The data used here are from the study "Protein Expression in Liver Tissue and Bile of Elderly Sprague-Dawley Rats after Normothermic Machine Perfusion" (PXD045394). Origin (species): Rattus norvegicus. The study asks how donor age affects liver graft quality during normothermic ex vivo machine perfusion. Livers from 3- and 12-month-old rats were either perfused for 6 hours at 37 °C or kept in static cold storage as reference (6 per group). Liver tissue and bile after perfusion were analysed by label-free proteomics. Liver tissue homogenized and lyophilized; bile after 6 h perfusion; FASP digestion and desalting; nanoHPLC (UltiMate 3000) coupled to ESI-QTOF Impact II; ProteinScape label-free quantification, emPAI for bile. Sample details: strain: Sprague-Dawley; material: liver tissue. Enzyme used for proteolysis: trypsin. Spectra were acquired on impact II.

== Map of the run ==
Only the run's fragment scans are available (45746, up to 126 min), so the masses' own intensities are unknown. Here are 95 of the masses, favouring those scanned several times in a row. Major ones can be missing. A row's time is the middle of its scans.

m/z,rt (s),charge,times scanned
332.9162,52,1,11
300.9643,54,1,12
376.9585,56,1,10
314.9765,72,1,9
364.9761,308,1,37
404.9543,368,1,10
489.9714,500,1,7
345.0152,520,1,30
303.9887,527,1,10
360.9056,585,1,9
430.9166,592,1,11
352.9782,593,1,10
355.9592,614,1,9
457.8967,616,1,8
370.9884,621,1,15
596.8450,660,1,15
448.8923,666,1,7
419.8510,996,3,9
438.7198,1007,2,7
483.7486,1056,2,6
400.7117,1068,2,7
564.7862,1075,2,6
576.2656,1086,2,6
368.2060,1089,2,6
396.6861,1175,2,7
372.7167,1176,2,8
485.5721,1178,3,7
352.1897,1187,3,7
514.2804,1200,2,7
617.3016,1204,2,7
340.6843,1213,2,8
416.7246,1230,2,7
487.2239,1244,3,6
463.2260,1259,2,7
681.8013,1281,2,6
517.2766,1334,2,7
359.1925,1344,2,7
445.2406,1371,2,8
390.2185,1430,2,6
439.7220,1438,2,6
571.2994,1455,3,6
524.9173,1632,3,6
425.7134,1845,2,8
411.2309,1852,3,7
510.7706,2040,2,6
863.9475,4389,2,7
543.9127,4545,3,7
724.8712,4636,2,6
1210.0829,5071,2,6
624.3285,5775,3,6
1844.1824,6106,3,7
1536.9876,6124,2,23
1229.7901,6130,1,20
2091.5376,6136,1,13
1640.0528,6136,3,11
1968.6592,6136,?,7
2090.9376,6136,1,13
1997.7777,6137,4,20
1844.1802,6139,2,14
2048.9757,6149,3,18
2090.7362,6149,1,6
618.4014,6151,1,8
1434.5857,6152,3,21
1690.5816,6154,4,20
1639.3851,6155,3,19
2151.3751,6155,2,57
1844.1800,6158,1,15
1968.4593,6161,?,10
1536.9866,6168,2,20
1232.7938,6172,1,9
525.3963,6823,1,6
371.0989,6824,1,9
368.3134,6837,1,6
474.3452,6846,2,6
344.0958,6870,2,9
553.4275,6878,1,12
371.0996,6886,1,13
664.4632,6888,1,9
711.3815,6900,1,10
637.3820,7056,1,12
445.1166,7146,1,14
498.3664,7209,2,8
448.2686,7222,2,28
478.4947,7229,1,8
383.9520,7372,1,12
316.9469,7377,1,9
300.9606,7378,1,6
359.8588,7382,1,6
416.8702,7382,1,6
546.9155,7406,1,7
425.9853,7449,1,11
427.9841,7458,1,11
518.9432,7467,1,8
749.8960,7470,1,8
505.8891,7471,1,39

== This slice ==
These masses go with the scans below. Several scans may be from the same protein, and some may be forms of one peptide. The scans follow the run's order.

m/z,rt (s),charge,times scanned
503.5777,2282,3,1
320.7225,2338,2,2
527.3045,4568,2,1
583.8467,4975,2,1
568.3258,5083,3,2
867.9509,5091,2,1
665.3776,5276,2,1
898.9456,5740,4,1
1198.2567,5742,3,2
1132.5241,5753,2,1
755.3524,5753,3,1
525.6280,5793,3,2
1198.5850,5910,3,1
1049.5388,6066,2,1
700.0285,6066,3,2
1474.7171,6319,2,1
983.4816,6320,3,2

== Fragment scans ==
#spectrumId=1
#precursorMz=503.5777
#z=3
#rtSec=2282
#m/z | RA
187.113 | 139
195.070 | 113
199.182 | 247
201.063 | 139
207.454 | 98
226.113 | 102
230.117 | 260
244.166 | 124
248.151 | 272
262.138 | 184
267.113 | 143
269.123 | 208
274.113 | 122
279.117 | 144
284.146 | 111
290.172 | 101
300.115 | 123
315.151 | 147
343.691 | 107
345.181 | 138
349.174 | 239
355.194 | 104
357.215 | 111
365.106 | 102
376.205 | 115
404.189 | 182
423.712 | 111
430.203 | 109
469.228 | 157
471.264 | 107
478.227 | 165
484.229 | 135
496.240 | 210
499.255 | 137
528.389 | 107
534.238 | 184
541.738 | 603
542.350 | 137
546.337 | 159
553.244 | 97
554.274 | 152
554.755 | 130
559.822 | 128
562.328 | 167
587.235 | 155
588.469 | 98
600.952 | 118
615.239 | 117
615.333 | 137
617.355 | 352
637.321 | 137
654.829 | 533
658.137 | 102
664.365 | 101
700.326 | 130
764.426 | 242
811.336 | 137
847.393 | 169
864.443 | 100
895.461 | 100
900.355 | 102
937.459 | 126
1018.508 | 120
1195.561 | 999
Peak labels: 262.138 y_2, 349.174 y_3, 478.227 y_4-H2O, 484.229 y_8(2+), 496.240 y_4, 541.738 y_9(2+), 654.829 y_11(2+), 811.336 y_7, 1195.561 y_10
Candidate: EALIDRGEEFSDK (secure)
Source protein: Cytochrome P450 2C70 (Cyp2c70, P19225)

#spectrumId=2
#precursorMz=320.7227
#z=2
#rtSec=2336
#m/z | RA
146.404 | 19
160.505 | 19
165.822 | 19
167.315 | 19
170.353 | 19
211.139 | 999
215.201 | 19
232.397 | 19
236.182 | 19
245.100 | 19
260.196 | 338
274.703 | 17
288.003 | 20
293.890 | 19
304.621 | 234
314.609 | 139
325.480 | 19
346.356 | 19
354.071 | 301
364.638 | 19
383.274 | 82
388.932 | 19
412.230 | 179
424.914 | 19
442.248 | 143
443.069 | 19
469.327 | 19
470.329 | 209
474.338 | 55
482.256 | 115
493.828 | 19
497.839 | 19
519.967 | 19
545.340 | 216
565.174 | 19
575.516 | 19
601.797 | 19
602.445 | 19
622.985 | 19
Peak labels: no assignments
Candidate: unknown

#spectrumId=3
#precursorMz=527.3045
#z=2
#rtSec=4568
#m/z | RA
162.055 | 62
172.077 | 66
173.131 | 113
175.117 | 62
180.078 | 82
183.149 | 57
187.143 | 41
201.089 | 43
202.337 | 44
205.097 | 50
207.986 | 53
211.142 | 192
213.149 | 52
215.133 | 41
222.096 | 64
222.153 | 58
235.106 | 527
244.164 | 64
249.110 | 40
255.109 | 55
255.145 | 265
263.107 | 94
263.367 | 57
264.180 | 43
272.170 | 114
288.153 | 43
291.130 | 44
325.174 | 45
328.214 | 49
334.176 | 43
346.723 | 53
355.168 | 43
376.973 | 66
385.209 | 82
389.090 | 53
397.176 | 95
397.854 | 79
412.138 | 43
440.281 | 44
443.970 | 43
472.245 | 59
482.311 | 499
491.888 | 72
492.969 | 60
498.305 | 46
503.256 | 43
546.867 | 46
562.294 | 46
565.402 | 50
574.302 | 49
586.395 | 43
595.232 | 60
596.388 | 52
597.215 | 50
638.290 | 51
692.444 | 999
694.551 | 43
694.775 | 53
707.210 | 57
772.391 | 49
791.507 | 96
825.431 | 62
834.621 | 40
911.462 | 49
Peak labels: 175.117 y_1, 183.149 internal-PI-CO, 211.142 internal-PI, 235.106 a_2, 255.145 y_2-NH3, 263.107 b_2, 272.170 y_2, 334.176 a_3, 346.723 y_6(2+), 482.311 y_4, 692.444 y_6, 791.507 y_7
Candidate: DFVPIPLPR (probable)
Source protein: Cytochrome P450 2C70 (Cyp2c70, P19225)

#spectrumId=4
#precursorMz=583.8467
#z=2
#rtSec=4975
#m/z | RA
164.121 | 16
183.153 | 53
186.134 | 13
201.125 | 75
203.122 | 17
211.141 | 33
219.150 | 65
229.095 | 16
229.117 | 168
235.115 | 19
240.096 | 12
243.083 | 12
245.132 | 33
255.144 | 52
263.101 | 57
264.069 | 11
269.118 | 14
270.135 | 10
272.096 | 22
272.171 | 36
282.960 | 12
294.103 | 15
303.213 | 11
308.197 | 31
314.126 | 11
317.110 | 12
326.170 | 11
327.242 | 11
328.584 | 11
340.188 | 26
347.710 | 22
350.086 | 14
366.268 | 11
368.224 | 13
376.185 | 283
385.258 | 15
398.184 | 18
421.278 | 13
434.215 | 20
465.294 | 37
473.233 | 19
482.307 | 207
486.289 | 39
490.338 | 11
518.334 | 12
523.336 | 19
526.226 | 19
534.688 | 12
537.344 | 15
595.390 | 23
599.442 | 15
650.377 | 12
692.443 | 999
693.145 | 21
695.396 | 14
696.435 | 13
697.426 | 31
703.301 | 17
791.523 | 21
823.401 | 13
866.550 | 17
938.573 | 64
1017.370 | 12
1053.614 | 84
Compared with scan 3, this peptide measures about 113.08 Da heavier. Recurring here: that scan's y_2, y_4 and y_6. Shifted by that mass: that scan's b_2 to 376.185 (b_3 here).
Peak labels: 201.125 a_2, 211.141 internal-PI, 229.117 b_2, 255.144 y_2-NH3, 263.101 internal-DF, 272.171 y_2, 308.197 internal-PIP, 368.224 y_3-NH3, 376.185 b_3, 385.258 y_3, 421.278 internal-PIPL, 482.307 y_4, 518.334 internal-PIPLP, 595.390 y_5, 692.443 y_6, 938.573 y_8, 1053.614 y_9
Candidate: IDFVPIPLPR (secure)
Source protein: Cytochrome P450 2C70 (Cyp2c70, P19225)

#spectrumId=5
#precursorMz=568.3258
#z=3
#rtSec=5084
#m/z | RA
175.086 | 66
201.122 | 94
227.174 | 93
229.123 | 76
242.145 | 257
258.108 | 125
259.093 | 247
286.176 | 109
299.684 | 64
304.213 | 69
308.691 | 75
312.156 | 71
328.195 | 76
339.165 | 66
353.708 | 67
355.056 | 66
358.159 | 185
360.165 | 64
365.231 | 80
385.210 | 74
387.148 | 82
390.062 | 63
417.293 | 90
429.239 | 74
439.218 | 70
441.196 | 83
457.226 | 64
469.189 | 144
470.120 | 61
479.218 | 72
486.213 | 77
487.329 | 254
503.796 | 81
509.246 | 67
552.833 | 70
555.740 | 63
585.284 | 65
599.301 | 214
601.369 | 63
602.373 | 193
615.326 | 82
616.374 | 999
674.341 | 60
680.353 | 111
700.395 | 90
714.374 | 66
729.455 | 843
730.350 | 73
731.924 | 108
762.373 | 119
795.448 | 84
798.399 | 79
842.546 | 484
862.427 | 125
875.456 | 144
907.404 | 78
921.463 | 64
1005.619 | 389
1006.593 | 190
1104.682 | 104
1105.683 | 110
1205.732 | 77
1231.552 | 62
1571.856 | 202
Peak labels: 227.174 internal-LL, 242.145 b_2, 258.108 internal-QE, 259.093 internal-EE, 299.684 y_5-H2O(2+), 308.691 y_5(2+), 358.159 internal-EEV, 365.231 y_6(2+), 387.148 internal-QEE, 457.226 internal-EEVV, 486.213 internal-QEEV, 487.329 y_4, 552.833 y_9(2+), 599.301 b_5, 602.373 y_10(2+), 616.374 y_5, 680.353 b_6-H2O, 729.455 y_6, 795.448 y_13(2+), 842.546 y_7, 1005.619 y_8, 1104.682 y_9, 1105.683 y_9 M+1, 1571.856 y_13-H2O
Candidate: IQEEVVYLLEALRK (secure)
Source protein: Cytochrome P450 2C70 (Cyp2c70, P19225)

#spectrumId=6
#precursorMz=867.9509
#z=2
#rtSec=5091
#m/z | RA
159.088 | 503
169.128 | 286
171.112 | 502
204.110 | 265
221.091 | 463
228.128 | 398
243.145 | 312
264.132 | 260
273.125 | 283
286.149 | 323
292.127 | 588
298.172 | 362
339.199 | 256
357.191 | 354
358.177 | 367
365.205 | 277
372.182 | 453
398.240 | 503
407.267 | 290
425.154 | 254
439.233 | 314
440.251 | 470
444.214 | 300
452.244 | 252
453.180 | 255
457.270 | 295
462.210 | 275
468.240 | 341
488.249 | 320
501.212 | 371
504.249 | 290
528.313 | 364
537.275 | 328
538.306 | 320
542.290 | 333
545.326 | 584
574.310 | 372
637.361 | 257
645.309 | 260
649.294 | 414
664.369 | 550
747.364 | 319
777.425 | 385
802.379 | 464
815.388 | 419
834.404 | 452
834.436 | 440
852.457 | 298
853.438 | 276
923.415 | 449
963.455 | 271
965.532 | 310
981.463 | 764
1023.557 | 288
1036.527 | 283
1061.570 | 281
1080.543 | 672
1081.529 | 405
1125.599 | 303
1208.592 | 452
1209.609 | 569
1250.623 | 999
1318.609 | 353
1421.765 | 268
Peak labels: 372.182 b_4, 468.240 b_5-NH3, 542.290 b_6, 637.361 b_7-H2O, 747.364 y_6, 834.404 y_7, 963.455 y_8-H2O, 981.463 y_8, 1080.543 y_9, 1250.623 y_11
Candidate: VSQGLGIVFSN[Deamidated]GEIWK (favoured)
Source protein: Cytochrome P450 2C70 (Cyp2c70, P19225), if the peptide is right

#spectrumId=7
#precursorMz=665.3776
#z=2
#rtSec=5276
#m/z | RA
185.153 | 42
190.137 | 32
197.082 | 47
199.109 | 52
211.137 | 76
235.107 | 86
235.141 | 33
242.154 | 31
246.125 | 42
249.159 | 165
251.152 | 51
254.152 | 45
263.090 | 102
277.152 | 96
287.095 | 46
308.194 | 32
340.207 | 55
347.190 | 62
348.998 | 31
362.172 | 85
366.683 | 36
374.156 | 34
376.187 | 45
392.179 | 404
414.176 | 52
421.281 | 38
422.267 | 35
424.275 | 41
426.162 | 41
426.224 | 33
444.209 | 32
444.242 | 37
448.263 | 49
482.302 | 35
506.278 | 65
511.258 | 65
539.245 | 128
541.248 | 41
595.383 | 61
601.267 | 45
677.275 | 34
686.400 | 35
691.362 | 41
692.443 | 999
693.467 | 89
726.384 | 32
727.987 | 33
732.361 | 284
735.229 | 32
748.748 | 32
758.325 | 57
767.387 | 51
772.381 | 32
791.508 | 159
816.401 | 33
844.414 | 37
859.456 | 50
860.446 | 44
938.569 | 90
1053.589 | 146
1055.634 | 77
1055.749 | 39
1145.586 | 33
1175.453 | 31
Against scan 4, this peptide measures about 163.06 Da heavier. Recurring here: scan 4's y_4, y_5, y_6 and y_8. Shifted by that mass: that scan's b_2 to 392.179 (b_3 here), b_3 to 539.245 (b_4 here).
Peak labels: 249.159 a_2, 277.152 b_2, 308.194 internal-PIP, 392.179 b_3, 482.302 y_4, 539.245 b_4, 595.383 y_5, 692.443 y_6, 791.508 y_7, 938.569 y_8, 1053.589 y_9
Candidate: YIDFVPIPLPR (secure)
Source protein: Cytochrome P450 2C70 (Cyp2c70, P19225)

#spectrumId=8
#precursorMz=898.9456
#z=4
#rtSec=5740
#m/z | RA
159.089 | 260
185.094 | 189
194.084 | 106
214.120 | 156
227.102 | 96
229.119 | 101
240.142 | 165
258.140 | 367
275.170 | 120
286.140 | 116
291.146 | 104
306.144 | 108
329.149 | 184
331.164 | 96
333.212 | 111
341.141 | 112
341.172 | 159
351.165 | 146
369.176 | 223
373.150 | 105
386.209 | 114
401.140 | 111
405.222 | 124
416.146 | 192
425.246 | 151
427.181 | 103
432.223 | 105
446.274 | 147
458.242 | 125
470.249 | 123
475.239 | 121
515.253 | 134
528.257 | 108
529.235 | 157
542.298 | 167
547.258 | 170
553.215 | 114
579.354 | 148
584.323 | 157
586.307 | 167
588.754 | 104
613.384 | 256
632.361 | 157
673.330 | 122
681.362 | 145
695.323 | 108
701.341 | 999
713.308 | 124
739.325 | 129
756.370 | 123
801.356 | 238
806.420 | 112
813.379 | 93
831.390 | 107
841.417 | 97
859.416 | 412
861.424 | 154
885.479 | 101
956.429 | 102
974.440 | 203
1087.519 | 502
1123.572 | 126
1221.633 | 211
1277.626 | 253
Peak labels: 159.089 Imm-W, 229.119 y_4-H2O(2+), 258.140 y_2-NH3, 275.170 y_2, 286.140 internal-GEV, 373.150 internal-WGE, 386.209 y_3-H2O, 427.181 internal-PEAE, 475.239 y_4, 515.253 b_5, 586.307 b_6, 681.362 b_7-H2O, 701.341 y_6, 841.417 y_8-H2O, 859.416 y_8, 956.429 y_9-H2O, 974.440 y_9, 1087.519 y_10, 1277.626 b_14
Candidate: GATWVALHNGGGVGWGEVINGGFGLVLDGTPEAEQK (uncertain)
Source protein: Urocanate hydratase (Uroc1, D3ZIC2), if the peptide is right

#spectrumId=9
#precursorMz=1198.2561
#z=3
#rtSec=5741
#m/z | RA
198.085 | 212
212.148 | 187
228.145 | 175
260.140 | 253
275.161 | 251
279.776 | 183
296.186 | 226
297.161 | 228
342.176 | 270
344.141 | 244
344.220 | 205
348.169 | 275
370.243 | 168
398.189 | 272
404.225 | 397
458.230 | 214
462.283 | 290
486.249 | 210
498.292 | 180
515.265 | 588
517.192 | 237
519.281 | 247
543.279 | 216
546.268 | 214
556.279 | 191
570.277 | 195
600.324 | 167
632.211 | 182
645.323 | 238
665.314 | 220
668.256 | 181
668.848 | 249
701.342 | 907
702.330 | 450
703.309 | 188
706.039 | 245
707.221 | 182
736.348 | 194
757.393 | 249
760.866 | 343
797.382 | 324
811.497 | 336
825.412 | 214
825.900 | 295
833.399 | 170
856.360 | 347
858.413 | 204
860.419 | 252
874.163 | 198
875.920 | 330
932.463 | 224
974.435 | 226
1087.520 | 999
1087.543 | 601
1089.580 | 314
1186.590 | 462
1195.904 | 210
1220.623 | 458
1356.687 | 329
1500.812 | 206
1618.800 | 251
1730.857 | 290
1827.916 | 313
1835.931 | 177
Peak labels: 342.176 y_6-H2O(2+), 458.230 y_4-NH3, 515.265 b_5, 701.342 y_6, 760.866 b_16(2+), 932.463 b_9-H2O, 974.435 y_9, 1087.520 y_10, 1186.590 y_11, 1220.623 b_13, 1356.687 y_13, 1730.857 b_18-H2O, 1827.916 y_18-NH3
Candidate: GATWVALHNGGGVGWGEVINGGFGLVLDGTPEAEQK (uncertain)
Source protein: Urocanate hydratase (Uroc1, D3ZIC2), if the peptide is right

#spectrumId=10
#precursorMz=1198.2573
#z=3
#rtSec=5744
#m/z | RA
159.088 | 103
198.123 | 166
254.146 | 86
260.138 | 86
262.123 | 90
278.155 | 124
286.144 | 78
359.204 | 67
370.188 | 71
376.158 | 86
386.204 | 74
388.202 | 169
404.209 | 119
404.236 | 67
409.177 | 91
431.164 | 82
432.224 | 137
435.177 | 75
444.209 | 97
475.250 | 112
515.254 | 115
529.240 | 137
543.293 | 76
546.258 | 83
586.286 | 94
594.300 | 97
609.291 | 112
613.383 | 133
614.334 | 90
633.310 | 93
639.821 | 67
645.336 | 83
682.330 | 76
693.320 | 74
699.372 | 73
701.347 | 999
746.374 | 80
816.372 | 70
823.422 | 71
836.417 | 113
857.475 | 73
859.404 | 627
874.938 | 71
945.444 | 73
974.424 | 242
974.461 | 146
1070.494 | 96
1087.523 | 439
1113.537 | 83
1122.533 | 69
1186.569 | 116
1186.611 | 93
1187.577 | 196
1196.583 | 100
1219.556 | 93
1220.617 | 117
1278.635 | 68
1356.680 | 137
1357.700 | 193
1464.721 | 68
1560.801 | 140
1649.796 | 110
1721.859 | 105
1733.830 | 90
Peak labels: 376.158 internal-NGGF, 386.204 y_3-H2O, 404.209 y_3, 475.250 y_4, 515.254 b_5, 586.286 y_5-H2O, 699.372 b_7, 701.347 y_6, 859.404 y_8, 874.938 b_18(2+), 974.424 y_9, 1070.494 y_10-NH3, 1087.523 y_10, 1186.611 y_11, 1220.617 b_13, 1356.680 y_13, 1560.801 y_15, 1649.796 b_17
Candidate: GATWVALHNGGGVGWGEVINGGFGLVLDGTPEAEQK (probable)
Source protein: Urocanate hydratase (Uroc1, D3ZIC2)

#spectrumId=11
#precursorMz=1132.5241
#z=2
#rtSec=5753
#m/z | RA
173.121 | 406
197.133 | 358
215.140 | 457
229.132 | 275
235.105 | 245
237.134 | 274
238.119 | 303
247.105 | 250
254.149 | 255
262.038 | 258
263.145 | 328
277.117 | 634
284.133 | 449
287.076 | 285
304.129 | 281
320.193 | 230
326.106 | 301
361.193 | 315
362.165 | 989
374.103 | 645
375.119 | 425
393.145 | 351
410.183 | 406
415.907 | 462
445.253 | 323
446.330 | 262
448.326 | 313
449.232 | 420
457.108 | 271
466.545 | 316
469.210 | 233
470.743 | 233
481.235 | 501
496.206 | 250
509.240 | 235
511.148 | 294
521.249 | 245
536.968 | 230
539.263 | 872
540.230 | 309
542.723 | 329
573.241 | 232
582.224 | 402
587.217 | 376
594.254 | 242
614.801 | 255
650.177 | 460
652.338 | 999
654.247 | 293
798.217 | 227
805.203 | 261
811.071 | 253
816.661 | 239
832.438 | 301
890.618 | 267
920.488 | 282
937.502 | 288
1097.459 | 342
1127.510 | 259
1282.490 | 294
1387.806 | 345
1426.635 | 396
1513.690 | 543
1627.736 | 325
Peak labels: 229.132 b_2-H2O, 304.129 internal-MAT, 362.165 b_3, 509.240 b_4, 521.249 y_4-H2O, 539.263 y_4, 652.338 y_5, 920.488 y_8-NH3, 937.502 y_8, 1426.635 y_12, 1513.690 y_13
Candidate: VFDFELSNEDMATLLSYNR (probable)
Source protein: Aldo-keto reductase family 1 member B1 (Akr1b1, P07943)

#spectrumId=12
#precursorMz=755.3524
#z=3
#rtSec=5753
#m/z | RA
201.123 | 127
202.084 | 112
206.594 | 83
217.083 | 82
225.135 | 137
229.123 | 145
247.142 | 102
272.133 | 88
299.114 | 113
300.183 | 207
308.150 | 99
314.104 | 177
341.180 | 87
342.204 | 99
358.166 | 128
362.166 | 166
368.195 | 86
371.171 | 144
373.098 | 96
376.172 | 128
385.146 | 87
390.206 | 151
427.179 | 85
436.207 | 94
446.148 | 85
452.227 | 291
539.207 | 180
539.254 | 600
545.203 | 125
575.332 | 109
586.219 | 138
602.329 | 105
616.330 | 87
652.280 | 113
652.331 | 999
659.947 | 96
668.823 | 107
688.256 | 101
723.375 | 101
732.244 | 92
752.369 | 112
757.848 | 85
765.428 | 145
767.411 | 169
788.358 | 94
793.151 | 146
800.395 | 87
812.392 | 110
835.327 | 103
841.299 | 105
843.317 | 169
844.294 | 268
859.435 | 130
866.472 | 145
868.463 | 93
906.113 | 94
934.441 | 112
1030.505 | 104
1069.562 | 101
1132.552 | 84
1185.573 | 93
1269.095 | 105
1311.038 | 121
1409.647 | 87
The same neutral mass as scan 11, at another charge and at about the same time. Recurring here: that scan's b_3, y_4 and y_5.
Peak labels: 247.142 b_2, 272.133 y_2-NH3, 362.166 b_3, 446.148 internal-SNED, 452.227 y_3, 539.207 internal-FDFE, 539.254 y_4, 652.331 y_5, 765.428 y_6, 866.472 y_7, 934.441 b_8-H2O, 1409.647 y_12-NH3
Candidate: VFDFELSNEDMATLLSYNR (probable)
Source protein: Aldo-keto reductase family 1 member B1 (Akr1b1, P07943)

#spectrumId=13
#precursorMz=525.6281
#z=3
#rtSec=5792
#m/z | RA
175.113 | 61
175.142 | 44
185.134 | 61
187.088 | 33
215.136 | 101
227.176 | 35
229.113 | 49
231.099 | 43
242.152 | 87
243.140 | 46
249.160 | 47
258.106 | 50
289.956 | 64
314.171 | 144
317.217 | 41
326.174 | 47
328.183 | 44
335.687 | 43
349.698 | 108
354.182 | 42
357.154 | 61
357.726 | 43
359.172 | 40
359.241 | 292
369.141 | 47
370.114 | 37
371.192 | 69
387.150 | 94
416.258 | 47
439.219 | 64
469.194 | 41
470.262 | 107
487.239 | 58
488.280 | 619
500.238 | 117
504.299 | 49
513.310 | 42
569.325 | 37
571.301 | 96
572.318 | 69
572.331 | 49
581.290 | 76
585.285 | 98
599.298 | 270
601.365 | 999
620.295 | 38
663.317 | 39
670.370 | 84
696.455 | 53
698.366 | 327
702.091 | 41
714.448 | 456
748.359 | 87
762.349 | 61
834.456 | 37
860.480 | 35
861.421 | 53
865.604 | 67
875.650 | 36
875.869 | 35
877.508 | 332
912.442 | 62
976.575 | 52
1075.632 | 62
Relative to scan 5, this peptide measures about 128.09 Da lighter. The peaks in common include scan 5's b_2 and b_5. Shifted by that mass: that scan's y_4 to 359.241 (y_3 here), y_5 to 488.280 (y_4 here), y_6 to 601.365 (y_5 here), y_7 to 714.448 (y_6 here), y_8 to 877.508 (y_7 here).
Peak labels: 227.176 internal-LL, 242.152 b_2, 258.106 internal-QE, 314.171 internal-LEA, 328.183 internal-EVV, 357.726 y_6(2+), 359.241 y_3, 369.141 internal-QEE-H2O, 371.192 b_3, 387.150 internal-QEE, 470.262 y_4-H2O, 488.280 y_4, 500.238 b_4, 571.301 a_5, 581.290 b_5-H2O, 599.298 b_5, 601.365 y_5, 670.370 a_6, 698.366 b_6, 714.448 y_6, 860.480 y_7-NH3, 861.421 b_7, 877.508 y_7, 976.575 y_8, 1075.632 y_9
Candidate: IQEEVVYLLEALR (secure)
Source protein: Cytochrome P450 2C70 (Cyp2c70, P19225)

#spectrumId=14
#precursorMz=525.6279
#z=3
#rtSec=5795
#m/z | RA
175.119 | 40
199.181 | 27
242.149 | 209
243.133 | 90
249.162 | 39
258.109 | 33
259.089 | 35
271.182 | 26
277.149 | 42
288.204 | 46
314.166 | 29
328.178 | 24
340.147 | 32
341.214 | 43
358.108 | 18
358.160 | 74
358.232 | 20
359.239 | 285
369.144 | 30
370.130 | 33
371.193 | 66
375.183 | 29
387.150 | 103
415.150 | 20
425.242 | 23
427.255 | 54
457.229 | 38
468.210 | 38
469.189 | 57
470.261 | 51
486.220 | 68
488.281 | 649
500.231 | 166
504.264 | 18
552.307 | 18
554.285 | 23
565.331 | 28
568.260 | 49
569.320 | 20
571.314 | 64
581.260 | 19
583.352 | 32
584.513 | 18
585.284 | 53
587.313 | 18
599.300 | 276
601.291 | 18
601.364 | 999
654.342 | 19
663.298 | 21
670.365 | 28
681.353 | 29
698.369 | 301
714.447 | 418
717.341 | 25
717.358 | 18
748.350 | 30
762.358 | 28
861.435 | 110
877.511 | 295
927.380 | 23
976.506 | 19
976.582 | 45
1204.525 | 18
Same precursor as scan 13 and at about the same time. Shared peaks include that scan's b_6, b_7, y_3, y_4, y_5, y_6, y_7 and y_8.
Peak labels: 175.119 y_1, 242.149 b_2, 243.133 internal-LE, 258.109 internal-QE, 259.089 internal-EE, 288.204 y_2, 340.147 internal-EEV-H2O, 358.160 internal-EEV, 359.239 y_3, 371.193 b_3, 387.150 internal-QEE, 427.255 internal-LLEA, 457.229 internal-EEVV, 486.220 internal-QEEV, 488.281 y_4, 500.231 b_4, 583.352 y_5-H2O, 599.300 b_5, 601.364 y_5, 698.369 b_6, 714.447 y_6, 861.435 b_7, 877.511 y_7, 976.582 y_8
Candidate: IQEEVVYLLEALR (secure)
Source protein: Cytochrome P450 2C70 (Cyp2c70, P19225)

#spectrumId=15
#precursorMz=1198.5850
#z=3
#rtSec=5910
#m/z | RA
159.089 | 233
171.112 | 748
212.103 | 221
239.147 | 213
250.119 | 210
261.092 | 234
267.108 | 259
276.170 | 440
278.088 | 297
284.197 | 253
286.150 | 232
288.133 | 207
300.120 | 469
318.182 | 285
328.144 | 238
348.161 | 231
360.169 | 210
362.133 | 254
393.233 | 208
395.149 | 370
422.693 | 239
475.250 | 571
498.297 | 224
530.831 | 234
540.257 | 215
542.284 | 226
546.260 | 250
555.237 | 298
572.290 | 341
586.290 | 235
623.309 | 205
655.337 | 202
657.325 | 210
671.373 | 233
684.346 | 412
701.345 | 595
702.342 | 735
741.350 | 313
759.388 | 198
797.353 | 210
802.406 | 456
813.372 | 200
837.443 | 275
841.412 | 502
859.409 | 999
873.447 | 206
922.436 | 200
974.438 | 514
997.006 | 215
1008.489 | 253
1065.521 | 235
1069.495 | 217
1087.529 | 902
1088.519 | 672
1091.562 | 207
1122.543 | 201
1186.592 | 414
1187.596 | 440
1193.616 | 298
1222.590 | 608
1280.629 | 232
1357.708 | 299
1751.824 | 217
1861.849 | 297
Compared with scan 10, this peptide measures about 0.98 Da heavier. Shared peaks include scan 10's y_4, y_6, y_8, y_9, y_10 and y_11.
Peak labels: 159.089 Imm-W, 212.103 b_3-H2O, 284.197 internal-VAL, 318.182 internal-FGL, 475.250 y_4, 555.237 internal-PEAEQ, 586.290 b_6, 701.345 y_6, 802.406 y_7, 841.412 y_8-H2O, 859.409 y_8, 974.438 y_9, 1008.489 b_10, 1065.521 b_11, 1069.495 y_10-H2O, 1087.529 y_10, 1122.543 b_12, 1186.592 y_11, 1187.596 y_11 M+1
Candidate: GATWVALHN[Deamidated]GGGVGWGEVINGGFGLVLDGTPEAEQK (favoured)
Source protein: Urocanate hydratase (Uroc1, D3ZIC2), if the peptide is right

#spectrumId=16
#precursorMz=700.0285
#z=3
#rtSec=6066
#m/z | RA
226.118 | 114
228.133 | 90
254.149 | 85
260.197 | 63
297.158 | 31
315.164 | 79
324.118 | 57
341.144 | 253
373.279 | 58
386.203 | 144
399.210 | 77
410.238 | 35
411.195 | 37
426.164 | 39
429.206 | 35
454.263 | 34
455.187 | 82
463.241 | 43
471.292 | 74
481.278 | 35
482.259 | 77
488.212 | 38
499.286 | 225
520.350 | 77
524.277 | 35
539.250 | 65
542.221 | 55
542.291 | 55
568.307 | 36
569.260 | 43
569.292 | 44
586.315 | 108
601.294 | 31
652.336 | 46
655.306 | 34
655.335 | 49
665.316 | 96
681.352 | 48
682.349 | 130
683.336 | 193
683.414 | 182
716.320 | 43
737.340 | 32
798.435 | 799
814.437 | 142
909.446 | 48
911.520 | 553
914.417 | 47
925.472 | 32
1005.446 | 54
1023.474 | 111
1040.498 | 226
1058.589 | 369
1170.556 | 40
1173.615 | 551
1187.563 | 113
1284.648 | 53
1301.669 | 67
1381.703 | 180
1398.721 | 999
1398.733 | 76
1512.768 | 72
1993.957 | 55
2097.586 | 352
Peak labels: 226.118 internal-PQ, 228.133 internal-LN, 254.149 b_3-H2O, 260.197 y_2, 315.164 internal-SLN, 341.144 internal-PQD, 373.279 y_3, 386.203 b_4, 426.164 internal-DYF, 429.206 internal-NLSN, 455.187 internal-NPQD, 471.292 a_5, 481.278 b_5-H2O, 482.259 b_5-NH3, 488.212 internal-PQDF, 499.286 b_5, 520.350 y_4, 539.250 internal-FIDY, 568.307 b_6-H2O, 569.292 b_6-NH3, 586.315 b_6, 601.294 internal-PQDFI, 682.349 b_7-H2O, 683.336 b_7-NH3, 683.414 y_5, 716.320 internal-PQDFID, 798.435 y_6, 911.520 y_7, 925.472 b_9, 1023.474 b_10-NH3, 1040.498 b_10, 1058.589 y_8, 1173.615 y_9, 1187.563 b_11, 1284.648 y_10-NH3, 1301.669 y_10, 1381.703 y_11-NH3, 1398.733 y_11, 1512.768 y_12
Candidate: ASLNLSNPQDFIDYFLIK (secure)
Source protein: Cytochrome P450 2C70 (Cyp2c70, P19225)

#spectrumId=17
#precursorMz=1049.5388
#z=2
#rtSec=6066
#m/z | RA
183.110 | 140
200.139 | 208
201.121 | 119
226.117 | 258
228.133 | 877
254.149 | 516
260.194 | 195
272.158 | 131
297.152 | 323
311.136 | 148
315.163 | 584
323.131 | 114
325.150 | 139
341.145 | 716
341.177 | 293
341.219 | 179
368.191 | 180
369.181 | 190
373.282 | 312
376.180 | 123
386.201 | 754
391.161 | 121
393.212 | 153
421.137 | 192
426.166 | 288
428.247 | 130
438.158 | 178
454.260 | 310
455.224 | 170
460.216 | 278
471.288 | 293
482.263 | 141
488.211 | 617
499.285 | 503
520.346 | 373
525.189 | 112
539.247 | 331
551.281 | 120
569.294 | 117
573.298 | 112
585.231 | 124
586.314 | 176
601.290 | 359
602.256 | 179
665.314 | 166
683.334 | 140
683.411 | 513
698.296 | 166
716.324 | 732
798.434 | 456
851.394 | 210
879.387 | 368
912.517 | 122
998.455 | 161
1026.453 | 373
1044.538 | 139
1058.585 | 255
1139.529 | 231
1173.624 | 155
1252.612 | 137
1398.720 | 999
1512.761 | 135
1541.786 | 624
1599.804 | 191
Same neutral mass as scan 16, in a different charge state and at about the same time. The peaks in common include scan 16's y_3, y_4, y_5, y_6, y_8, y_9, y_11 and y_12.
Peak labels: 254.149 b_3-H2O, 260.194 y_2, 272.158 b_3, 297.152 internal-SLN-H2O, 315.163 internal-SLN, 341.145 internal-PQD, 341.219 internal-LNL, 368.191 b_4-H2O, 373.282 y_3, 386.201 b_4, 391.161 internal-QDF, 426.166 internal-DYF, 428.247 internal-SLNL, 471.288 a_5, 482.263 b_5-NH3, 488.211 internal-PQDF, 499.285 b_5, 520.346 y_4, 539.247 internal-FIDY, 569.294 b_6-NH3, 586.314 b_6, 601.290 internal-PQDFI, 683.334 b_7-NH3, 683.411 y_5, 716.324 internal-PQDFID, 798.434 y_6, 1058.585 y_8, 1173.624 y_9, 1398.720 y_11, 1512.761 y_12, 1599.804 y_13
Candidate: ASLNLSNPQDFIDYFLIK (secure)
Source protein: Cytochrome P450 2C70 (Cyp2c70, P19225)

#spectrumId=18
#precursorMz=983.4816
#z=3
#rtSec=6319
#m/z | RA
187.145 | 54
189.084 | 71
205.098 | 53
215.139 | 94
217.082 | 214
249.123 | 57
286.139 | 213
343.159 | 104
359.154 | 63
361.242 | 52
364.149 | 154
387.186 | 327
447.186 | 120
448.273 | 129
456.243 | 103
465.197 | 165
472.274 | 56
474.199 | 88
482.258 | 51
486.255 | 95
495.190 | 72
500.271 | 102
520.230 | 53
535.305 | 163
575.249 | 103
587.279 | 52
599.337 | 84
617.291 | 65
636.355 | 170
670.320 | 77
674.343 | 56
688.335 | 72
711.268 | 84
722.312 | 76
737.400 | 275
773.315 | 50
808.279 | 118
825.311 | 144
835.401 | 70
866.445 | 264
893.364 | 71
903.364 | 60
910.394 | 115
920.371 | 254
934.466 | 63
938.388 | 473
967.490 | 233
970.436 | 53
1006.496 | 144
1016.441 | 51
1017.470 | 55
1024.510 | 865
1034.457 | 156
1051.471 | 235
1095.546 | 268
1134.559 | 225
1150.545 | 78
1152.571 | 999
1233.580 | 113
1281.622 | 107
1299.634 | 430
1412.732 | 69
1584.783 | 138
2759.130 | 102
Peak labels: 187.145 internal-TI-CO, 189.084 a_2, 205.098 internal-FG, 215.139 internal-TI, 217.082 b_2, 249.123 internal-FT, 286.139 internal-IGD, 343.159 internal-DNL, 359.154 internal-AGTE, 361.242 y_3, 364.149 b_3, 387.186 internal-TIGD, 447.186 b_4-H2O, 448.273 y_4, 456.243 internal-DNLI, 465.197 b_4, 474.199 internal-MDNL, 495.190 internal-FTMD, 535.305 y_5, 636.355 y_6, 711.268 b_6, 737.400 y_7, 808.279 b_7-NH3, 825.311 b_7, 866.445 y_8, 910.394 a_8, 920.371 b_8-H2O, 938.388 b_8, 967.490 y_9, 1006.496 y_10-H2O, 1024.510 y_10, 1034.457 b_9-NH3, 1051.471 b_9, 1095.546 y_11, 1134.559 y_12-H2O, 1150.545 b_10, 1152.571 y_12, 1233.580 b_11-H2O, 1281.622 y_13-H2O, 1299.634 y_13, 1412.732 y_14, 1584.783 y_16
Candidate: SEFTMDNLIVTIGDLFGAGTETTSSTIK (secure)
Source protein: Cytochrome P450 2C70 (Cyp2c70, P19225)

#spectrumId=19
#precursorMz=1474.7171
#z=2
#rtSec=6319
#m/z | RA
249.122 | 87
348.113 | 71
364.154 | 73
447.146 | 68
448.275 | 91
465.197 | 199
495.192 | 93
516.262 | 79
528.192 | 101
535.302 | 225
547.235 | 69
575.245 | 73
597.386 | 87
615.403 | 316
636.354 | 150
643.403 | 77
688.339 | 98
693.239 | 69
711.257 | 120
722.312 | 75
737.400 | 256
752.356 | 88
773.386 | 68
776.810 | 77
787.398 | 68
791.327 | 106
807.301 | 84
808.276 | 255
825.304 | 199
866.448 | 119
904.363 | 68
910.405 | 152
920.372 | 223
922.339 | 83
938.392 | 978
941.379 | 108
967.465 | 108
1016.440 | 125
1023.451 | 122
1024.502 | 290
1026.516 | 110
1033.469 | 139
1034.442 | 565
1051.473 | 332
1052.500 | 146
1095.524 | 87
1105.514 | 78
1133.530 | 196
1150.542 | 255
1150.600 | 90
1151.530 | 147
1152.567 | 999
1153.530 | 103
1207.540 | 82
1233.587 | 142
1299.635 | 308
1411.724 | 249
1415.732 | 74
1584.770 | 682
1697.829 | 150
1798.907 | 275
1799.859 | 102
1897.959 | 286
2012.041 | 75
Same neutral mass as scan 18, in a different charge state and at about the same time. Recurring here: scan 18's y_5, y_6, y_7, y_8, y_10, y_12, y_13 and y_16.
Peak labels: 249.122 internal-FT, 364.154 b_3, 448.275 y_4, 465.197 b_4, 495.192 internal-FTMD, 535.302 y_5, 636.354 y_6, 711.257 b_6, 737.400 y_7, 807.301 b_7-H2O, 808.276 b_7-NH3, 825.304 b_7, 866.448 y_8, 920.372 b_8-H2O, 938.392 b_8, 1024.502 y_10, 1033.469 b_9-H2O, 1034.442 b_9-NH3, 1051.473 b_9, 1133.530 b_10-NH3, 1150.542 b_10, 1152.567 y_12, 1233.587 b_11-H2O, 1299.635 y_13, 1584.770 y_16, 1697.829 y_17, 1798.907 y_18, 1897.959 y_19
Candidate: SEFTMDNLIVTIGDLFGAGTETTSSTIK (secure)
Source protein: Cytochrome P450 2C70 (Cyp2c70, P19225)

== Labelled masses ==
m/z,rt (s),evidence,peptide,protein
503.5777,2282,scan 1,EALIDRGEEFSDK,Cyp2c70
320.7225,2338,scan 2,unknown,-
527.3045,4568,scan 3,DFVPIPLPR,Cyp2c70
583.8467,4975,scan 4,IDFVPIPLPR,Cyp2c70
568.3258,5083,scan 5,IQEEVVYLLEALRK,Cyp2c70
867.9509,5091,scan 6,VSQGLGIVFSN[Deamidated]GEIWK (uncertain),"Cyp2c70, if the peptide is right"
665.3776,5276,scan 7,YIDFVPIPLPR,Cyp2c70
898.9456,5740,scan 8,GATWVALHNGGGVGWGEVINGGFGLVLDGTPEAEQK (uncertain),"Uroc1, if the peptide is right"
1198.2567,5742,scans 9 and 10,GATWVALHNGGGVGWGEVINGGFGLVLDGTPEAEQK,Uroc1
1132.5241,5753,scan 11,VFDFELSNEDMATLLSYNR,Akr1b1
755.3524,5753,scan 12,VFDFELSNEDMATLLSYNR,Akr1b1
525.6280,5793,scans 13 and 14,IQEEVVYLLEALR,Cyp2c70
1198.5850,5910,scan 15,GATWVALHN[Deamidated]GGGVGWGEVINGGFGLVLDGTPEAEQK (uncertain),"Uroc1, if the peptide is right"
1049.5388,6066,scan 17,ASLNLSNPQDFIDYFLIK,Cyp2c70
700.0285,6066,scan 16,ASLNLSNPQDFIDYFLIK,Cyp2c70
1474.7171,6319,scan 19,SEFTMDNLIVTIGDLFGAGTETTSSTIK,Cyp2c70
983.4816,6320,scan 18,SEFTMDNLIVTIGDLFGAGTETTSSTIK,Cyp2c70

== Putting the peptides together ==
- Scans 1, 3, 4, 5, 7, 13, 14, 16, 17, 18 and 19: 8 peptides of Cytochrome P450 2C70 (Cyp2c70, P19225). These scans cover residues 85-97, 145-158, 252-269, 279-306 and 357-367 of its 489 residues. Scan 6 may belong here too.